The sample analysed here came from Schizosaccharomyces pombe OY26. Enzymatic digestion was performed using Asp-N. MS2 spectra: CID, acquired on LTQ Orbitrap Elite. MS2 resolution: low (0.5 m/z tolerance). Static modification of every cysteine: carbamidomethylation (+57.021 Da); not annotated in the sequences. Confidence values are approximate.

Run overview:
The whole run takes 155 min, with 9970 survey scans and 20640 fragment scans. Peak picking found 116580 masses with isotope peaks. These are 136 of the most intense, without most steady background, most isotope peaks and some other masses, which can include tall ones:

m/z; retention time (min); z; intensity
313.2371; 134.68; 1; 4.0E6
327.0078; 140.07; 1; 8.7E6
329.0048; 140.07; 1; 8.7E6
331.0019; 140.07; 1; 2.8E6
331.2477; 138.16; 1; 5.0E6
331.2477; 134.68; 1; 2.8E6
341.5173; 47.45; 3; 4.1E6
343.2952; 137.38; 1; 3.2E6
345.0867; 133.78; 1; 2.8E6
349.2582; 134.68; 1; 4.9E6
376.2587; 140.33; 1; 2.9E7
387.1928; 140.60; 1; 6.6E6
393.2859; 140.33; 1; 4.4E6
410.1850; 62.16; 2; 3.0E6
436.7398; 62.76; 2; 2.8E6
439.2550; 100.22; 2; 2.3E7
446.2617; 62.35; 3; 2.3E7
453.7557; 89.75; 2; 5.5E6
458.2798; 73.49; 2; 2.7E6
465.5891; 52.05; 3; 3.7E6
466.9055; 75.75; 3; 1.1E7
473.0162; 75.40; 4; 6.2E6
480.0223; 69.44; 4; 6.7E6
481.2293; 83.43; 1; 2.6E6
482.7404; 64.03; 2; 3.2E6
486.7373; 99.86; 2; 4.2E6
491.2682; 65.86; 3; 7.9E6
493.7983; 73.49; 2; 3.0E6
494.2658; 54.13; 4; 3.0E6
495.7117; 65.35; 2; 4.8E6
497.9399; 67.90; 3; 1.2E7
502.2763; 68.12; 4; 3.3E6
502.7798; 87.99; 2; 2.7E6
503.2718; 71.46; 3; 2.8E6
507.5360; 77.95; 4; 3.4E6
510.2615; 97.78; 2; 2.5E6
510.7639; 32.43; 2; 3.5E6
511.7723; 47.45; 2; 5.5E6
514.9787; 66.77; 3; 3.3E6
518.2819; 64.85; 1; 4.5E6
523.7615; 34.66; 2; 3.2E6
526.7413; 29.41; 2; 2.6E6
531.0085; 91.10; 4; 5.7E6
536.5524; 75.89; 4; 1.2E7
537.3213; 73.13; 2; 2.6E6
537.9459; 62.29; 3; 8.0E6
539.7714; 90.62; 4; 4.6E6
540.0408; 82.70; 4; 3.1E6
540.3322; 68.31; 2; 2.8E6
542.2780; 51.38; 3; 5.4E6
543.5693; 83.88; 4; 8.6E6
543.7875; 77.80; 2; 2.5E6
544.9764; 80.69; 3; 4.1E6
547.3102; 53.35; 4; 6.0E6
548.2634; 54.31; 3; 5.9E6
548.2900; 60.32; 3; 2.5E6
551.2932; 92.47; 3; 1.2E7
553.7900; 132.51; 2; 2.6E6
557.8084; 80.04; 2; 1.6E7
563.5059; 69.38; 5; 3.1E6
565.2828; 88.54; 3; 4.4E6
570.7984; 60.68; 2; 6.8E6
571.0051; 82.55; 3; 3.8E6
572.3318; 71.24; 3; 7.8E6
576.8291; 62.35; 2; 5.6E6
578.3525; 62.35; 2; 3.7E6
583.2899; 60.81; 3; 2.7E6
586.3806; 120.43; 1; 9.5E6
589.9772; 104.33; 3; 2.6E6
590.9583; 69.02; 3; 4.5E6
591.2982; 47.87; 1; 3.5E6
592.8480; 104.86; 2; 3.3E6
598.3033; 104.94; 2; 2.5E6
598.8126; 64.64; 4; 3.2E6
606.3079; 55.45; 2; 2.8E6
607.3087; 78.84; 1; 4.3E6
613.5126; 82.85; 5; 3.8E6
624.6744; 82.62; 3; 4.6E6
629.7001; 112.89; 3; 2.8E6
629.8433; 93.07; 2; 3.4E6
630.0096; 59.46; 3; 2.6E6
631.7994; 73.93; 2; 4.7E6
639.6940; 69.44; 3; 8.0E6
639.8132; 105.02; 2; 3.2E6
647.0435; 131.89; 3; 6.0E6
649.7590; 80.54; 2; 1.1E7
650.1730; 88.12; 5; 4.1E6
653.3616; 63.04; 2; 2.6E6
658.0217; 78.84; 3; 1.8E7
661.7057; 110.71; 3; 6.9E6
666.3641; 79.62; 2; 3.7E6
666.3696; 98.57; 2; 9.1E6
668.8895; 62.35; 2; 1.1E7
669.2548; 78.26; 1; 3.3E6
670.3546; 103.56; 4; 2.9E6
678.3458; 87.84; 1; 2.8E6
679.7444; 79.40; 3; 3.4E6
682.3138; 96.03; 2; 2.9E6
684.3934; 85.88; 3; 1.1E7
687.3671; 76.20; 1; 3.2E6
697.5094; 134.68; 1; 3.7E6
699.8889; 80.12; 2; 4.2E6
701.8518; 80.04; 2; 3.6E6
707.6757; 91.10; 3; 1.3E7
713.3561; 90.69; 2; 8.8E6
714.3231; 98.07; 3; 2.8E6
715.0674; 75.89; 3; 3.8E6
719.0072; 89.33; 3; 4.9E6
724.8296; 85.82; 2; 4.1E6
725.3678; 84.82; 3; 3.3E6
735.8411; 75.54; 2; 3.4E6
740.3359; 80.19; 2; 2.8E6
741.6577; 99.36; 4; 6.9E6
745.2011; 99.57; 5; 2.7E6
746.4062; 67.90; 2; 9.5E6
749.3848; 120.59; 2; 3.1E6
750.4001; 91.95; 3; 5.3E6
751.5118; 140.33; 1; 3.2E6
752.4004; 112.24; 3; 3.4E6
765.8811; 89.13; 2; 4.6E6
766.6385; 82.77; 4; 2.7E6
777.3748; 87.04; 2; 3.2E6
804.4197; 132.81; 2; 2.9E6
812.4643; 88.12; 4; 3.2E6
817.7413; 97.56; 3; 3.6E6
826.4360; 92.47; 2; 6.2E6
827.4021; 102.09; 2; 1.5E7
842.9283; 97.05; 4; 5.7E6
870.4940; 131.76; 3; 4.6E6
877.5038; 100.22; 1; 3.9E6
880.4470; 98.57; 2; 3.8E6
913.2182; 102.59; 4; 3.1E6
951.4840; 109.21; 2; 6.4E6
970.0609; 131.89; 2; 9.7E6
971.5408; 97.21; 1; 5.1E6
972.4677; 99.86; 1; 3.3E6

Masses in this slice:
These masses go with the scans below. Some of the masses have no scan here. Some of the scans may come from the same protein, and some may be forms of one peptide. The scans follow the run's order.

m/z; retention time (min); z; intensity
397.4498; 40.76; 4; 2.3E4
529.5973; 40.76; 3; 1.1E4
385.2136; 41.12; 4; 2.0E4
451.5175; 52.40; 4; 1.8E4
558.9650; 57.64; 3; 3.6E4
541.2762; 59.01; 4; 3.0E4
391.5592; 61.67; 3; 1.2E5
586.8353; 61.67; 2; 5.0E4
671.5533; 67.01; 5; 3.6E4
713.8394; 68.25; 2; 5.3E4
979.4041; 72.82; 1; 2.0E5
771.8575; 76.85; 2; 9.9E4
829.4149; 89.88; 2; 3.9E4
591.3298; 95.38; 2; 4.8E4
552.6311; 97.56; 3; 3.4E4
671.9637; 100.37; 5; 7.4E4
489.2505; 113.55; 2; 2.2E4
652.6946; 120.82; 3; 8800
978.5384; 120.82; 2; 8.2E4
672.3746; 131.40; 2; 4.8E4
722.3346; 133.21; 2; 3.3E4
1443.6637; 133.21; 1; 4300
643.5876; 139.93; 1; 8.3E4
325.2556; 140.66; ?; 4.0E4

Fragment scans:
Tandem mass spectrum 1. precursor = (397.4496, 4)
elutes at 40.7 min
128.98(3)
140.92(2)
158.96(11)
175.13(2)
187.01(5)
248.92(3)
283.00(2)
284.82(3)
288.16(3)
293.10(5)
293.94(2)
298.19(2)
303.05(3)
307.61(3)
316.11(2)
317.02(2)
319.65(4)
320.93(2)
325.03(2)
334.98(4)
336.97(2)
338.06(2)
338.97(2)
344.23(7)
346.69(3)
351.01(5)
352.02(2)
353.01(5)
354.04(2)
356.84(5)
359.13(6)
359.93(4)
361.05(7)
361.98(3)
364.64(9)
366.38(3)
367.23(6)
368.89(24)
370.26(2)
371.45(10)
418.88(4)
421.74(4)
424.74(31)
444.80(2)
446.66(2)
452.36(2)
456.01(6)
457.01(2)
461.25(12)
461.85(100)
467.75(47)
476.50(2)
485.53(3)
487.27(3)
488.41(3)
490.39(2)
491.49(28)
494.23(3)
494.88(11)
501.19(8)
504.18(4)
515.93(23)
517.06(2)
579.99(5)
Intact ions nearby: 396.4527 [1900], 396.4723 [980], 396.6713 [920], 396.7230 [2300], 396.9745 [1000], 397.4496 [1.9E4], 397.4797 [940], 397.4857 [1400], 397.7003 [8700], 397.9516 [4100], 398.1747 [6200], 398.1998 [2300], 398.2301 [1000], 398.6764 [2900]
ID: DAELKGMKECHIR (near certain)
Fragment matches: [(515.93, "y8^2"), (424.74, "y10^3 +LK"), (467.75, "y11^3 +E"), (491.49, "y12^3 +A"), (187.01, "b2 +DA"), (461.85, "y11-H2O^3"), (158.96, "a2 or b3^2"), (364.64, "b7-NH3^2 or b7-H2O^2")]

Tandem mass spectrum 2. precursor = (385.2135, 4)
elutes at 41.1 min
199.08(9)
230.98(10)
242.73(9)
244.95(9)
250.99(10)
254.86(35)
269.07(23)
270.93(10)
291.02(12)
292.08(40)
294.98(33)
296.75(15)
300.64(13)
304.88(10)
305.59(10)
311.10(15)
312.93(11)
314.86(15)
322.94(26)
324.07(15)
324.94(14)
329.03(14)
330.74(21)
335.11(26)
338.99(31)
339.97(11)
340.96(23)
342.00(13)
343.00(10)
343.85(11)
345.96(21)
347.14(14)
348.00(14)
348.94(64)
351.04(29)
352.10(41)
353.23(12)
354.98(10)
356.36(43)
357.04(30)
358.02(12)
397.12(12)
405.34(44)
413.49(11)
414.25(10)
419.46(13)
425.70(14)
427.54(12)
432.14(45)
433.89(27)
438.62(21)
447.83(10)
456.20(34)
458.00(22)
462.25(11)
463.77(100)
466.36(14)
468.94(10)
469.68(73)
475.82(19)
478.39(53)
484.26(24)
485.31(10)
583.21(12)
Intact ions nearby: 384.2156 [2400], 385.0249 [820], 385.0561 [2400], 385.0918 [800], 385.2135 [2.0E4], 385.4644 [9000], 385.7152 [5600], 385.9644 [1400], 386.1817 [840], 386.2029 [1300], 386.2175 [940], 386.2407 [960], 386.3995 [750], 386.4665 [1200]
ID: DERKVTPEVSKHL (near certain)
Fragment matches: [(269.07, "y2 +HL"), (397.12, "y3 +K"), (484.26, "y4 +S"), (583.21, "y5 +V"), (405.34, "y7^2 +PE"), (456.20, "y8^2 +T"), (432.14, "y11^3 +RKV"), (244.95, "b2 +DE"), (478.39, "b8^2"), (485.31, "y4+i")]

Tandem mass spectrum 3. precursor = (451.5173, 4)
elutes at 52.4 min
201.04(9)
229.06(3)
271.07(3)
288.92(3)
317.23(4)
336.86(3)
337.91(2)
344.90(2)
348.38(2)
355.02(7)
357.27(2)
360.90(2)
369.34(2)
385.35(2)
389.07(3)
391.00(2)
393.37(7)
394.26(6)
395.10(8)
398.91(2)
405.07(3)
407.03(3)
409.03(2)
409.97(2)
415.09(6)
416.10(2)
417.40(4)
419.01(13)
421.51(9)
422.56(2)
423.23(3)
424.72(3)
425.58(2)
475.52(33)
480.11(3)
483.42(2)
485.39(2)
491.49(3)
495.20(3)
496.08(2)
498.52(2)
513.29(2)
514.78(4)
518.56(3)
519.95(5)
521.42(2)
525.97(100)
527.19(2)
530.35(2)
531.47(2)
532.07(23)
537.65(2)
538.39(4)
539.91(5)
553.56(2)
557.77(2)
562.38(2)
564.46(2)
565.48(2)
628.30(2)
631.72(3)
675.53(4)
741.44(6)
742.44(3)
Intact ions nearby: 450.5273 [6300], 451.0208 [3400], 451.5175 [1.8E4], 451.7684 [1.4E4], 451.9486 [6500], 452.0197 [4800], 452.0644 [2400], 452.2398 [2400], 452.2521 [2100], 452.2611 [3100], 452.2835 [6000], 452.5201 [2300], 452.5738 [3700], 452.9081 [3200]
ID: DLPKSSIIIVKNKNPH (near certain)
Fragment matches: [(495.20, "y4"), (475.52, "y8^2"), (532.07, "y9^2 +I"), (421.51, "y11^3 +SI"), (525.97, "y14^3 +PKS"), (229.06, "b2 +DL"), (628.30, "b6"), (741.44, "b7 +I"), (201.04, "a2"), (419.01, "y7^2 or b8-H2O^2"), (742.44, "b7+i")]

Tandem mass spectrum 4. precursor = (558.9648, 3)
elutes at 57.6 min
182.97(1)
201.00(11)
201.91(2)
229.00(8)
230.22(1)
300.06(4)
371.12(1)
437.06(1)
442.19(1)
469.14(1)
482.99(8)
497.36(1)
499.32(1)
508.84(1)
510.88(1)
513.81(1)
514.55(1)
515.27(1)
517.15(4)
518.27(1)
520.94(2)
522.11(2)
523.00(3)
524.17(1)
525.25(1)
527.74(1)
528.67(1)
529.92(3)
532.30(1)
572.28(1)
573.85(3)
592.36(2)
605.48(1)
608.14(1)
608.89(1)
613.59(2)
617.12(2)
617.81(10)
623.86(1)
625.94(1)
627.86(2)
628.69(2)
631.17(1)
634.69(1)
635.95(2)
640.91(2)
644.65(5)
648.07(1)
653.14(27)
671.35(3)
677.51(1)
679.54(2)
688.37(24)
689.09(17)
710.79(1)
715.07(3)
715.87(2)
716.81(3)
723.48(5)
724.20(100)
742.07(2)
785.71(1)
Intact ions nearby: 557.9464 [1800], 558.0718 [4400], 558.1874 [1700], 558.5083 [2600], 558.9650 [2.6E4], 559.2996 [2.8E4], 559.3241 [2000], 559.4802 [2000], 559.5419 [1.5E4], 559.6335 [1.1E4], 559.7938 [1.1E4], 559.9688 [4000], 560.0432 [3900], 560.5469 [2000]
ID: DLAAASLAYKVHNKSS (near certain)
Fragment matches: [(671.35, "y6"), (517.15, "y9^2 +AYK"), (573.85, "y10^2 +L"), (617.81, "y11^2 +S"), (688.37, "y13^2 +AA"), (724.20, "y14^2 +A"), (482.99, "y14^3"), (229.00, "b2 +DL"), (300.06, "b3 +A"), (201.00, "a2"), (653.14, "y12^2 or y6-H2O")]

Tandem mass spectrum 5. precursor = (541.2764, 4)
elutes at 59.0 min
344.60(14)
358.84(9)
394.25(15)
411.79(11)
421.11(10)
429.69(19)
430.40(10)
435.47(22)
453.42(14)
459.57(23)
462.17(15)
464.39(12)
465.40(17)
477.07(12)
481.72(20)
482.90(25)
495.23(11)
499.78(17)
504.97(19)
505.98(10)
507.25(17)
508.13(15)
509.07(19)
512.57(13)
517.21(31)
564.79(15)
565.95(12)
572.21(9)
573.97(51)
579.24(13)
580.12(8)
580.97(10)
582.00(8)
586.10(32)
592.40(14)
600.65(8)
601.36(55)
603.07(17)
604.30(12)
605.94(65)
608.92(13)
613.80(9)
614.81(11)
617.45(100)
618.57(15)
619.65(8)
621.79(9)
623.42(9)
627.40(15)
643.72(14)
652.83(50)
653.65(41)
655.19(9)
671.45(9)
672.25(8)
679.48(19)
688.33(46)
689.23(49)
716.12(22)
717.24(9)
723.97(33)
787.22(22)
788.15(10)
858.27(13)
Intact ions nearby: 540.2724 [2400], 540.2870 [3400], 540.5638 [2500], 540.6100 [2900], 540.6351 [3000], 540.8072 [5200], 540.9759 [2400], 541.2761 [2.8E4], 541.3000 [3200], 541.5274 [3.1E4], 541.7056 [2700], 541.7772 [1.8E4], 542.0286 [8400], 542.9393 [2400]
Compared with scan 4, the neutral mass is about 487.20 Da heavier. Shared peaks include scan 4's y9^2, y10^2, y11^2, y13^2 and y14^2. Shifted by that mass: that scan's b2 to 716.12 (b6 here), b3 to 787.22 (b7 here).
ID: DSREDLAAASLAYKVHNKSS (near certain)
Fragment matches: [(572.21, "y5"), (517.21, "y9^2"), (573.97, "y10^2 +L"), (617.45, "y11^2 +S"), (652.83, "y12^2 +A"), (688.33, "y13^2 +A"), (723.97, "y14^2 +A"), (603.07, "b5"), (716.12, "b6 +L"), (787.22, "b7 +A"), (394.25, "b7^2"), (858.27, "b8 +A"), (600.65, "b12^2"), (586.10, "b5-NH3"), (717.24, "b6+i"), (788.15, "b7+i")]

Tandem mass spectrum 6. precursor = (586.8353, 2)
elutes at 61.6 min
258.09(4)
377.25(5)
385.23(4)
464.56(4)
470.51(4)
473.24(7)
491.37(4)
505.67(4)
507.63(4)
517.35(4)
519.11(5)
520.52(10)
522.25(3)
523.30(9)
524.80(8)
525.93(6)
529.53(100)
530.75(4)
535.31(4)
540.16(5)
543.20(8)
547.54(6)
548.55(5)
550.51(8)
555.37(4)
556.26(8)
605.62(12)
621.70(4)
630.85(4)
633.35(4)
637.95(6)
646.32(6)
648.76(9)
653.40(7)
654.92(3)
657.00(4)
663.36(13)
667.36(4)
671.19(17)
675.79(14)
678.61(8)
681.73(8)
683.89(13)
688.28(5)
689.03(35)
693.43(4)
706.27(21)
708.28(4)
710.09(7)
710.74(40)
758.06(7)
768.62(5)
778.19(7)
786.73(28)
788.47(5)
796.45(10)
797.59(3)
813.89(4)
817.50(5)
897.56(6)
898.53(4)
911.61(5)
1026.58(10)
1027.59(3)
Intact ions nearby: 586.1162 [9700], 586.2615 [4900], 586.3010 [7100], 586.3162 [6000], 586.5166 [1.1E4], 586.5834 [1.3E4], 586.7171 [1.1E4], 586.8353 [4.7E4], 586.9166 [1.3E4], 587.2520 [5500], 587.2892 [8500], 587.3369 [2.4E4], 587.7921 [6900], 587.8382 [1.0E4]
ID: DLRIGQITEK (near certain)
Fragment matches: [(377.25, "y3 +TEK"), (788.47, "y7"), (529.53, "y9^2 +LR"), (385.23, "b3 +DLR"), (555.37, "b5 +IG"), (796.45, "b7 +QI"), (897.56, "b8 +T"), (1026.58, "b9 +E"), (258.09, "y2-H2O"), (520.52, "y9-H2O^2"), (797.59, "b7+i"), (898.53, "b8+i"), (1027.59, "b9+i")]

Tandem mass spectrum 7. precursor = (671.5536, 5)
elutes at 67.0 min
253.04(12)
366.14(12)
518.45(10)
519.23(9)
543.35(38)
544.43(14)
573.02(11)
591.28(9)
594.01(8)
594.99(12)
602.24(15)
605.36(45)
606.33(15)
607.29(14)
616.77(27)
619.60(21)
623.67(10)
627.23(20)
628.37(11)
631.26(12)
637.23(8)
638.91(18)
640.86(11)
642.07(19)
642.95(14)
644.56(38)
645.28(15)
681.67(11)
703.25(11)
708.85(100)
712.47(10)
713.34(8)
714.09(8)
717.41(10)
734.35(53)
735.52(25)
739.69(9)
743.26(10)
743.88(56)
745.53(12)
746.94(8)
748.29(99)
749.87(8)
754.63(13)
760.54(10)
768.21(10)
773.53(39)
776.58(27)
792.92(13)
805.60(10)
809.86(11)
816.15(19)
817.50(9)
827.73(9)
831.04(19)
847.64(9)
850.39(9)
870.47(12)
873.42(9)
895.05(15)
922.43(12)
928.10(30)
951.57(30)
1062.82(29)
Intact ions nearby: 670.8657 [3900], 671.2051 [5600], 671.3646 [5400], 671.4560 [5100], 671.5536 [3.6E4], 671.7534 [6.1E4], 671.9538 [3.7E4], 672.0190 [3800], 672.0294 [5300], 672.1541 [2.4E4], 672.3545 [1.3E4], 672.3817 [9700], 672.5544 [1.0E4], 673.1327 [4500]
ID: DHLHATAYQGHPLGRTILGPKENIESLTRE (near certain)
Fragment matches: [(518.45, "y4"), (605.36, "y5 +S"), (734.35, "y6 +E"), (847.64, "y7 +I"), (743.88, "y13^2"), (850.39, "y15^2 +TI"), (708.85, "y19^3"), (773.53, "y21^3 +GH"), (951.57, "y26^3"), (253.04, "b2 +DH"), (366.14, "b3 +L"), (606.33, "y5+i"), (735.52, "y6+i")]

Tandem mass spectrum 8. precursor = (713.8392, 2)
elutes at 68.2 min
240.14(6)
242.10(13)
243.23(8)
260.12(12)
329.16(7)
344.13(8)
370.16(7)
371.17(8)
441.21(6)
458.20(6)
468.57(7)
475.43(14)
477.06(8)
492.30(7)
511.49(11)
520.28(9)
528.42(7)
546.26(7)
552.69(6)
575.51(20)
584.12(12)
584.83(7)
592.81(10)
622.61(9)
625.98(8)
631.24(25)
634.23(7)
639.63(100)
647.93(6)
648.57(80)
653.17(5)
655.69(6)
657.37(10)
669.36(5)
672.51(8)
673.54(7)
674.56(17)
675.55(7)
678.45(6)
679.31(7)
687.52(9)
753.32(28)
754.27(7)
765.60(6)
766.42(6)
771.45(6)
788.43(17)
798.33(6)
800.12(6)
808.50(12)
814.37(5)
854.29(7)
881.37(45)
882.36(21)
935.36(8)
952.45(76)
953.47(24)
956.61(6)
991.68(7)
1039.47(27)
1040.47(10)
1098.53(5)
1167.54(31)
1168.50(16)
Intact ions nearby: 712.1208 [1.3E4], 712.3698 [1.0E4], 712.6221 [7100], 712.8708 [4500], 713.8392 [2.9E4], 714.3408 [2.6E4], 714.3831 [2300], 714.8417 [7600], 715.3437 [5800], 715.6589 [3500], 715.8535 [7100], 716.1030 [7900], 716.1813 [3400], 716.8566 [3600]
ID: DGRYFNQASQQL (near certain)
Fragment matches: [(260.12, "y2 +QL"), (546.26, "y5 +ASQ"), (674.56, "y6 +Q"), (788.43, "y7 +N"), (1098.53, "y9 +YF"), (329.16, "b3 +DGR"), (492.30, "b4 +Y"), (753.32, "b6 +FN"), (881.37, "b7 +Q"), (952.45, "b8 +A"), (1039.47, "b9 +S"), (520.28, "b9^2"), (1167.54, "b10 +Q"), (648.57, "b11^2 +Q"), (242.10, "y2-H2O"), (370.16, "y3-H2O"), (371.17, "y3-NH3"), (458.20, "y4-NH3"), (657.37, "y6-NH3"), (771.45, "y7-NH3"), (675.55, "y6+i"), (754.27, "b6+i"), (882.36, "b7+i"), (953.47, "b8+i"), (1040.47, "b9+i"), (1168.50, "b10+i")]

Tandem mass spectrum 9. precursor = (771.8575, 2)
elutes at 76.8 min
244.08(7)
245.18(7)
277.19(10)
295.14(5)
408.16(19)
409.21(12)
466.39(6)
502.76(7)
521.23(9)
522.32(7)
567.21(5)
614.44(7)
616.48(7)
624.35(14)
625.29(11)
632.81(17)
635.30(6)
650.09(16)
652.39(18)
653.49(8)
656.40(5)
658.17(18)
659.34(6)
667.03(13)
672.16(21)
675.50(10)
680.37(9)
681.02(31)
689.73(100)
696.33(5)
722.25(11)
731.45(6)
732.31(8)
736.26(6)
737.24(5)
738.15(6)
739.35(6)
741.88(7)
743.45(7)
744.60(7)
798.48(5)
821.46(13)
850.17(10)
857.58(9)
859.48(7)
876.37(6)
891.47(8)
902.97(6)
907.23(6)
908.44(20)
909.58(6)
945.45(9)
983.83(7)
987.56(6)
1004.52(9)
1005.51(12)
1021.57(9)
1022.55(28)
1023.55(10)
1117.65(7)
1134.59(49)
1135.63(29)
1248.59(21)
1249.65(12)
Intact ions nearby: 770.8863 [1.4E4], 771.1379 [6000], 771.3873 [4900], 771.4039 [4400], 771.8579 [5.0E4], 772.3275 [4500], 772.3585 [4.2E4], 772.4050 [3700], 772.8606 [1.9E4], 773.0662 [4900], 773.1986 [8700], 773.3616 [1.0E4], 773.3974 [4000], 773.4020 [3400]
ID: DEYLNSGNKINEF (near certain)
Fragment matches: [(295.14, "y2 +EF"), (409.21, "y3 +N"), (522.32, "y4 +I"), (821.46, "y7 +GNK"), (908.44, "y8 +S"), (1022.55, "y9 +N"), (1135.63, "y10 +L"), (650.09, "y11^2 +Y"), (408.16, "b3 +DEY"), (521.23, "b4 +L"), (635.30, "b5 +N"), (722.25, "b6 +S"), (1021.57, "b9 +GNK"), (1134.59, "b10 +I"), (1248.59, "b11 +N"), (689.73, "b12^2 +E"), (277.19, "y2-H2O"), (891.47, "y8-NH3"), (1005.51, "y9-NH3"), (876.37, "b8-NH3"), (1004.52, "y9-H2O or b9-NH3"), (909.58, "y8+i"), (1023.55, "y9+i"), (1249.65, "b11+i")]

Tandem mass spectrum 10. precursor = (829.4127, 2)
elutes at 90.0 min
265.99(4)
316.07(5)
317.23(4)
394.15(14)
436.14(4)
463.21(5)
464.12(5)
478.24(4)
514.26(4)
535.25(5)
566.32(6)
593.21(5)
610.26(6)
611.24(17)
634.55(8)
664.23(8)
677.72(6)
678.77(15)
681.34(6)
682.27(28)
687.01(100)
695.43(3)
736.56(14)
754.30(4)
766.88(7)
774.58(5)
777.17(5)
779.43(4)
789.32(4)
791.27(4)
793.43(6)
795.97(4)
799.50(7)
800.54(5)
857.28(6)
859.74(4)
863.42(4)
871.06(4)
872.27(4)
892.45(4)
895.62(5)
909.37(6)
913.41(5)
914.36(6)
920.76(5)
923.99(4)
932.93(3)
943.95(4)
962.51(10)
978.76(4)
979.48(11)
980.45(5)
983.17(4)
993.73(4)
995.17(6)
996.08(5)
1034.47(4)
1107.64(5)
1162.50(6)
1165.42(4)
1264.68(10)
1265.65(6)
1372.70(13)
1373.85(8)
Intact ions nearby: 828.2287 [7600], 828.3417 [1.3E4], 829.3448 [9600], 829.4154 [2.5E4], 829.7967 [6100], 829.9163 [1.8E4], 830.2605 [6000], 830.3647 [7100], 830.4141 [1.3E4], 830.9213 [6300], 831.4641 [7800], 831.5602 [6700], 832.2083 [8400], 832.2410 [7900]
ID: DAVPIQNLENAVKCS (near certain)
Fragment matches: [(265.99, "y2 +CS"), (394.15, "y3 +K"), (1034.47, "y9"), (1162.50, "y10 +Q"), (1372.70, "y12 +PI"), (687.01, "y12^2"), (736.56, "y13^2 +V"), (1264.68, "b12"), (789.32, "y7-H2O"), (478.24, "b5-H2O"), (962.51, "b9-H2O"), (1265.65, "b12+i"), (1373.85, "y12+i")]

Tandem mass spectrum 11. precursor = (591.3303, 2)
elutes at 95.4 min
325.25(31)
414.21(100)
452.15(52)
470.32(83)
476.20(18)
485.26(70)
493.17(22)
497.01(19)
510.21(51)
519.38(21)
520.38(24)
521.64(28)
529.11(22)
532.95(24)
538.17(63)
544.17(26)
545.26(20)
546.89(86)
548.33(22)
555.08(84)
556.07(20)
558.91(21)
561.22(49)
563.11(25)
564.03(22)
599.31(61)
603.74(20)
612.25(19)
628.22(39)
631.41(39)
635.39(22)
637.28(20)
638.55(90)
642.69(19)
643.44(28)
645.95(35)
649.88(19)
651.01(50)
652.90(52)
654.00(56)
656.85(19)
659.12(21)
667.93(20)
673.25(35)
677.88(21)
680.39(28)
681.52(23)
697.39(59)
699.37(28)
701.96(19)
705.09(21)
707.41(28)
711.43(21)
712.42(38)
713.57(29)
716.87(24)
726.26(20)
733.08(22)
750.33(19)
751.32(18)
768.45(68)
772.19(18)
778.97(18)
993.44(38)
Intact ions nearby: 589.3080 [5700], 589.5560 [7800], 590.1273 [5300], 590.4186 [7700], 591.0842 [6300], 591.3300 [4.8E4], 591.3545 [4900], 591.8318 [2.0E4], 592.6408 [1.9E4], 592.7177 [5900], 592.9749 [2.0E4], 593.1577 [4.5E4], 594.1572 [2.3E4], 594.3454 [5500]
ID: EINLINAPQVA (very likely)
Fragment matches: [(414.21, "y4"), (485.26, "y5 +A"), (599.31, "y6 +N"), (712.42, "y7 +I"), (470.32, "b4"), (697.39, "b6 +IN"), (768.45, "b7 +A"), (993.44, "b9 +PQ"), (452.15, "b4-H2O"), (680.39, "b6-NH3"), (750.33, "b7-H2O")]

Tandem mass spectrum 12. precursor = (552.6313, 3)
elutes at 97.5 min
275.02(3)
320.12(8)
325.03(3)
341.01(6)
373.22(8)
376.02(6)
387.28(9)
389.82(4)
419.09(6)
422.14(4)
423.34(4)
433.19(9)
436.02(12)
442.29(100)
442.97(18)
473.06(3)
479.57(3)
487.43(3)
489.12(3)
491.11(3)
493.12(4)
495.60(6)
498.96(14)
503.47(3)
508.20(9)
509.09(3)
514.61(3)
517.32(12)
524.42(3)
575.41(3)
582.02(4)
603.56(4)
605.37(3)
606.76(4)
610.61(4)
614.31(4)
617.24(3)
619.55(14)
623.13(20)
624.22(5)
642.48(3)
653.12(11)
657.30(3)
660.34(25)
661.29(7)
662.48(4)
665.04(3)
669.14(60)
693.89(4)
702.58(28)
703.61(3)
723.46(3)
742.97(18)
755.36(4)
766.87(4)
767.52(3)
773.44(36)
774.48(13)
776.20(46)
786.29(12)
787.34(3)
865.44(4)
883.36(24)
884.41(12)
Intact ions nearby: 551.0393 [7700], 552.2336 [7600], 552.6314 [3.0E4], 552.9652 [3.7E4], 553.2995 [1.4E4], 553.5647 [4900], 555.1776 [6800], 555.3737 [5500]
ID: DGFVKILPYDRVFS (near certain)
Fragment matches: [(508.20, "y4"), (623.13, "y5 +D"), (786.29, "y6 +Y"), (883.36, "y7 +P"), (442.29, "y7^2"), (498.96, "y8^2 +L"), (619.55, "y10^2 +KI"), (669.14, "y11^2 +V"), (320.12, "b3 +DGF"), (419.09, "b4 +V"), (660.34, "b6 +KI"), (773.44, "b7 +L"), (387.28, "b7^2"), (436.02, "b8^2 +P"), (517.32, "b9^2 +Y"), (653.12, "b11^2 +DR"), (702.58, "b12^2 +V"), (776.20, "b13^2 +F"), (433.19, "y7-H2O^2"), (755.36, "b7-H2O"), (509.09, "y4+i"), (624.22, "y5+i"), (661.29, "b6+i"), (774.48, "b7+i"), (787.34, "y6+i"), (884.41, "y7+i")]

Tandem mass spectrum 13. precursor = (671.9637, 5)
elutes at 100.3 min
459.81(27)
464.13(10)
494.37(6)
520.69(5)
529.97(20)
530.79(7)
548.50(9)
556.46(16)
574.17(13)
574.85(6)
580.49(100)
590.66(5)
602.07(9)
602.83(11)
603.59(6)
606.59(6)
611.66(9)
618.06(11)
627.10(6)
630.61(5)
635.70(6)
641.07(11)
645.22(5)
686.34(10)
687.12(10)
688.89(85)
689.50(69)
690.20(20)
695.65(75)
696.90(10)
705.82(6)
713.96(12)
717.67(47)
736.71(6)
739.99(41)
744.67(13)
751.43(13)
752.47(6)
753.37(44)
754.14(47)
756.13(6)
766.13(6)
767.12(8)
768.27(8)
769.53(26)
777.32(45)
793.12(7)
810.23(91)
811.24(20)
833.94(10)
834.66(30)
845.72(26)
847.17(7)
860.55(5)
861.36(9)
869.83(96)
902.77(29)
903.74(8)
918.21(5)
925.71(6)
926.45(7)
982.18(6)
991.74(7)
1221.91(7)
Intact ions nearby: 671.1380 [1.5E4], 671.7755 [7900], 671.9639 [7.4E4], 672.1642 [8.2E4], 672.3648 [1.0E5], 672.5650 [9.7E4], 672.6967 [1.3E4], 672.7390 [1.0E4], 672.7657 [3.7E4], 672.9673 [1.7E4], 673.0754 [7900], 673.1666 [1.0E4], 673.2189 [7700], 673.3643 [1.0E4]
ID: no reliable match

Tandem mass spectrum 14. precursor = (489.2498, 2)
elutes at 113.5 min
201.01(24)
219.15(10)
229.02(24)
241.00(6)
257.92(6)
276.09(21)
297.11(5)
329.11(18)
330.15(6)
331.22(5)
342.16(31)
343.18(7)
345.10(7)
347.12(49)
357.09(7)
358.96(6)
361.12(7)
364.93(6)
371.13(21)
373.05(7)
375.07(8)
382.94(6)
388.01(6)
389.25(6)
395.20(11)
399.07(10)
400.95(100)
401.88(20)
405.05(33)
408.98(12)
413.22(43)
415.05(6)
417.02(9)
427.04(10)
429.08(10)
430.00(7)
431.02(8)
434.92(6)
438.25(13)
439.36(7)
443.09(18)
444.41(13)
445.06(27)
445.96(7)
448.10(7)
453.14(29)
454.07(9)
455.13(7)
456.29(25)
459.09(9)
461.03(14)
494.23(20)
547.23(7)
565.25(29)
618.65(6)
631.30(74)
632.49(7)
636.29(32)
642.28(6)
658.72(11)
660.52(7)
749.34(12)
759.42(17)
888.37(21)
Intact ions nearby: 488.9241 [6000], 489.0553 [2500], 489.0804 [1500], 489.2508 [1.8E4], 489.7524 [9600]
ID: DLLAAFQEA (near certain)
Fragment matches: [(219.15, "y2 +EA"), (347.12, "y3 +Q"), (494.23, "y4 +F"), (565.25, "y5 +A"), (636.29, "y6 +A"), (749.34, "y7 +L"), (229.02, "b2 +DL"), (342.16, "b3 +L"), (413.22, "b4 +A"), (631.30, "b6 +AF"), (759.42, "b7 +Q"), (888.37, "b8 +E"), (329.11, "y3-H2O"), (547.23, "y5-H2O"), (395.20, "b4-H2O"), (456.29, "a5"), (201.01, "a2 or y2-H2O"), (632.49, "b6+i")]

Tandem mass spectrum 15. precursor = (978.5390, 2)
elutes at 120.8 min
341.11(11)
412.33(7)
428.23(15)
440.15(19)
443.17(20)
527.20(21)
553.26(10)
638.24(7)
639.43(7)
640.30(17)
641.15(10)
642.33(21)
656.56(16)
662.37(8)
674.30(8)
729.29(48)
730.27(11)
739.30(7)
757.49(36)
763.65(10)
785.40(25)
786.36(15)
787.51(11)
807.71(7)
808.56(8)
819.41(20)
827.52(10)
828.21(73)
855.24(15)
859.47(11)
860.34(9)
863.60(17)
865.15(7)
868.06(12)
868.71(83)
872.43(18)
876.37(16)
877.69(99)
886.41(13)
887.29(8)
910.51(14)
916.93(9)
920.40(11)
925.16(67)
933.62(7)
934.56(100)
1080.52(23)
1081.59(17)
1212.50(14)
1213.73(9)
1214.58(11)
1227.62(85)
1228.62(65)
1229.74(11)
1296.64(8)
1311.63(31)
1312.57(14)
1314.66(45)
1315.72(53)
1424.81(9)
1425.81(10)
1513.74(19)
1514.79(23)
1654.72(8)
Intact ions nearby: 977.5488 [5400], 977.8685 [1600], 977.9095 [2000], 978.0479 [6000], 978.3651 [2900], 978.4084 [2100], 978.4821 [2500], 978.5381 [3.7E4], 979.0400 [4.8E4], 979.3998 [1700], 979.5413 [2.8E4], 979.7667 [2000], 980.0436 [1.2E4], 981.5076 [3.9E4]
ID: DLLTPIKEGLFSPNEVIA (near certain)
Fragment matches: [(642.33, "y6"), (729.29, "y7 +S"), (876.37, "y8 +F"), (1513.74, "y14"), (757.49, "y14^2"), (807.71, "y15^2 +T"), (443.17, "b4"), (910.51, "b8"), (1080.52, "b10 +GL"), (1227.62, "b11 +F"), (1314.66, "b12 +S"), (1654.72, "b15 +PNE"), (828.21, "b15^2"), (877.69, "b16^2 +V"), (527.20, "y5-H2O"), (1296.64, "b12-H2O"), (730.27, "y7+i"), (1081.59, "b10+i"), (1228.62, "b11+i")]

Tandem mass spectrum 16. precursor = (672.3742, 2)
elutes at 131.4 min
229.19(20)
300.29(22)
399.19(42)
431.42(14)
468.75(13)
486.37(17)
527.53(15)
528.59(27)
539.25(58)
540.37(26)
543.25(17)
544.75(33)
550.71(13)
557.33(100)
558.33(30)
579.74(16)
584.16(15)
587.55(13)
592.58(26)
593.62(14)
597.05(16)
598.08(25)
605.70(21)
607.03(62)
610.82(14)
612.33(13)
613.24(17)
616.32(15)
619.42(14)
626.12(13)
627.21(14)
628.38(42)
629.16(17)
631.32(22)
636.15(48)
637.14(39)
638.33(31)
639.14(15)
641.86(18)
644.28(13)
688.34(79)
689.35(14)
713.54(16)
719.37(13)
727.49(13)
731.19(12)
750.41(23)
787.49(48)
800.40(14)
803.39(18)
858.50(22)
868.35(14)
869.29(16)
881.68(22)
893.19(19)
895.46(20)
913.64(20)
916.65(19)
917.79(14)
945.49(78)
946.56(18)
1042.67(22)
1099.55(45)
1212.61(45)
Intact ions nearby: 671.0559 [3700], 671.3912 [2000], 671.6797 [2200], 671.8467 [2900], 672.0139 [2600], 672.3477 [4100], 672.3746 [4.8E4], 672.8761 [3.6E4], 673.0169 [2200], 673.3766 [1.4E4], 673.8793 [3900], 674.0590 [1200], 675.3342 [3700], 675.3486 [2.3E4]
ID: DIAVSAVGSIEGLL (near certain)
Fragment matches: [(631.32, "y6"), (688.34, "y7 +G"), (787.49, "y8 +V"), (858.50, "y9 +A"), (945.49, "y10 +S"), (229.19, "b2 +DI"), (300.29, "b3 +A"), (399.19, "b4 +V"), (486.37, "b5 +S"), (557.33, "b6 +A"), (800.40, "b9 +VGS"), (913.64, "b10 +I"), (1042.67, "b11 +E"), (1099.55, "b12 +G"), (1212.61, "b13 +L"), (539.25, "b6-H2O"), (895.46, "b10-H2O"), (540.37, "b6-H2O+i"), (558.33, "b6+i"), (689.35, "y7+i"), (946.56, "y10+i")]

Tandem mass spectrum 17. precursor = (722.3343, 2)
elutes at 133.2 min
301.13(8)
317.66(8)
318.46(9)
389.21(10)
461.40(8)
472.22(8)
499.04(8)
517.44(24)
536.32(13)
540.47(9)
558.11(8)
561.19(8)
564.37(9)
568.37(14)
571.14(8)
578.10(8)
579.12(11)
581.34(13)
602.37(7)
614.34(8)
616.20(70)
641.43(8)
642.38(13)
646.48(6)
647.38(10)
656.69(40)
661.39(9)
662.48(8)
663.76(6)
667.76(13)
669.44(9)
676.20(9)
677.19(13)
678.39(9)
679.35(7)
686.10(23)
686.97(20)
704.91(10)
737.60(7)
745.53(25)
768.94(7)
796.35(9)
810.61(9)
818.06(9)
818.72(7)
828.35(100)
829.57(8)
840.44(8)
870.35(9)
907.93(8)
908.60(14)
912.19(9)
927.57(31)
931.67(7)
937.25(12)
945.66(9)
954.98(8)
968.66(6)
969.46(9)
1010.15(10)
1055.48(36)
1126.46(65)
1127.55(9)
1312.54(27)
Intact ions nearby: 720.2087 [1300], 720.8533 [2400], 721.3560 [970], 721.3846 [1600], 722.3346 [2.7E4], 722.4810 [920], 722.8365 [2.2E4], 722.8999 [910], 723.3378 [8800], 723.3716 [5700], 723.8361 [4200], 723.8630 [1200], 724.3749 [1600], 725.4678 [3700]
ID: DGCALVEYFAWL (near certain)
Fragment matches: [(318.46, "y2 +WL"), (389.21, "y3 +A"), (536.32, "y4 +F"), (828.35, "y6 +EY"), (927.57, "y7 +V"), (517.44, "b5"), (616.20, "b6 +V"), (745.53, "b7 +E"), (908.60, "b8 +Y"), (1055.48, "b9 +F"), (1126.46, "b10 +A"), (1312.54, "b11 +W"), (499.04, "b5-H2O"), (1127.55, "b10+i")]

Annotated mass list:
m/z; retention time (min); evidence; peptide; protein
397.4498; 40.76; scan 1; DAELKGMKECHIR; SPAC22G7.01c
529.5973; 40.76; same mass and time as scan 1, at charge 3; DAELKGMKECHIR; SPAC22G7.01c
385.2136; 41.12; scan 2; DERKVTPEVSKHL; SPAC22G7.01c
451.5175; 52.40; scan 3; DLPKSSIIIVKNKNPH; mtr1
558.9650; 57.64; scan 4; DLAAASLAYKVHNKSS; SPAP11E10.01
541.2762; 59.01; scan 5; DSREDLAAASLAYKVHNKSS; SPAP11E10.01
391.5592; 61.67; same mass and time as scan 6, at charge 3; DLRIGQITEK; qcr1
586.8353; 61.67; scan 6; DLRIGQITEK; qcr1
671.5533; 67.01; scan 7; DHLHATAYQGHPLGRTILGPKENIESLTRE; qcr1
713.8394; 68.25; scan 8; DGRYFNQASQQL; SPAC22G7.01c
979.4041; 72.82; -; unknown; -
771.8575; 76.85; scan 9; DEYLNSGNKINEF; SPAC22G7.01c
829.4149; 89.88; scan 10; DAVPIQNLENAVKCS; SPAP11E10.01
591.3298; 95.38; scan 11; EINLINAPQVA; -
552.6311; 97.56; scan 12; DGFVKILPYDRVFS; SPAC22G7.01c
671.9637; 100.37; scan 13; unknown; -
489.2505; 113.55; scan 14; DLLAAFQEA; mtr1
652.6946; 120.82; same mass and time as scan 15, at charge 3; DLLTPIKEGLFSPNEVIA; SPAP11E10.01
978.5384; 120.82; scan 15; DLLTPIKEGLFSPNEVIA; SPAP11E10.01
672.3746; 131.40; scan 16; DIAVSAVGSIEGLL; qcr1
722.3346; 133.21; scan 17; DGCALVEYFAWL; SPAC22G7.01c
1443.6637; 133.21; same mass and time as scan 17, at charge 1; DGCALVEYFAWL; SPAC22G7.01c
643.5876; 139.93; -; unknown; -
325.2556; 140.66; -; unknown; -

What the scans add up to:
- Scans 1, 2, 8, 9, 12 and 17: 6 peptides of Uncharacterized peptidase C22G7.01c (SPAC22G7.01c, Q09795). These scans cover residues 69-80, 234-260 and 305-342 of its 598 residues.
- Scans 3 and 14: 2 peptides of Ribosome quality control complex subunit 2 (mtr1, Q9USN8). These scans cover residues 266-274 and 605-620 of its 1021 residues.
- Scans 4, 5, 10 and 15: 4 peptides of Uncharacterized protein P11E10.01 (SPAP11E10.01, Q9HDZ0). These scans cover residues 187-201, 263-280 and 311-330 of its 330 residues.
- Scans 6, 7 and 16: 3 peptides of Probable mitochondrial-processing peptidase subunit beta (qcr1, Q9P7X1). These scans cover residues 160-189, 407-416 and 430-443 of its 457 residues.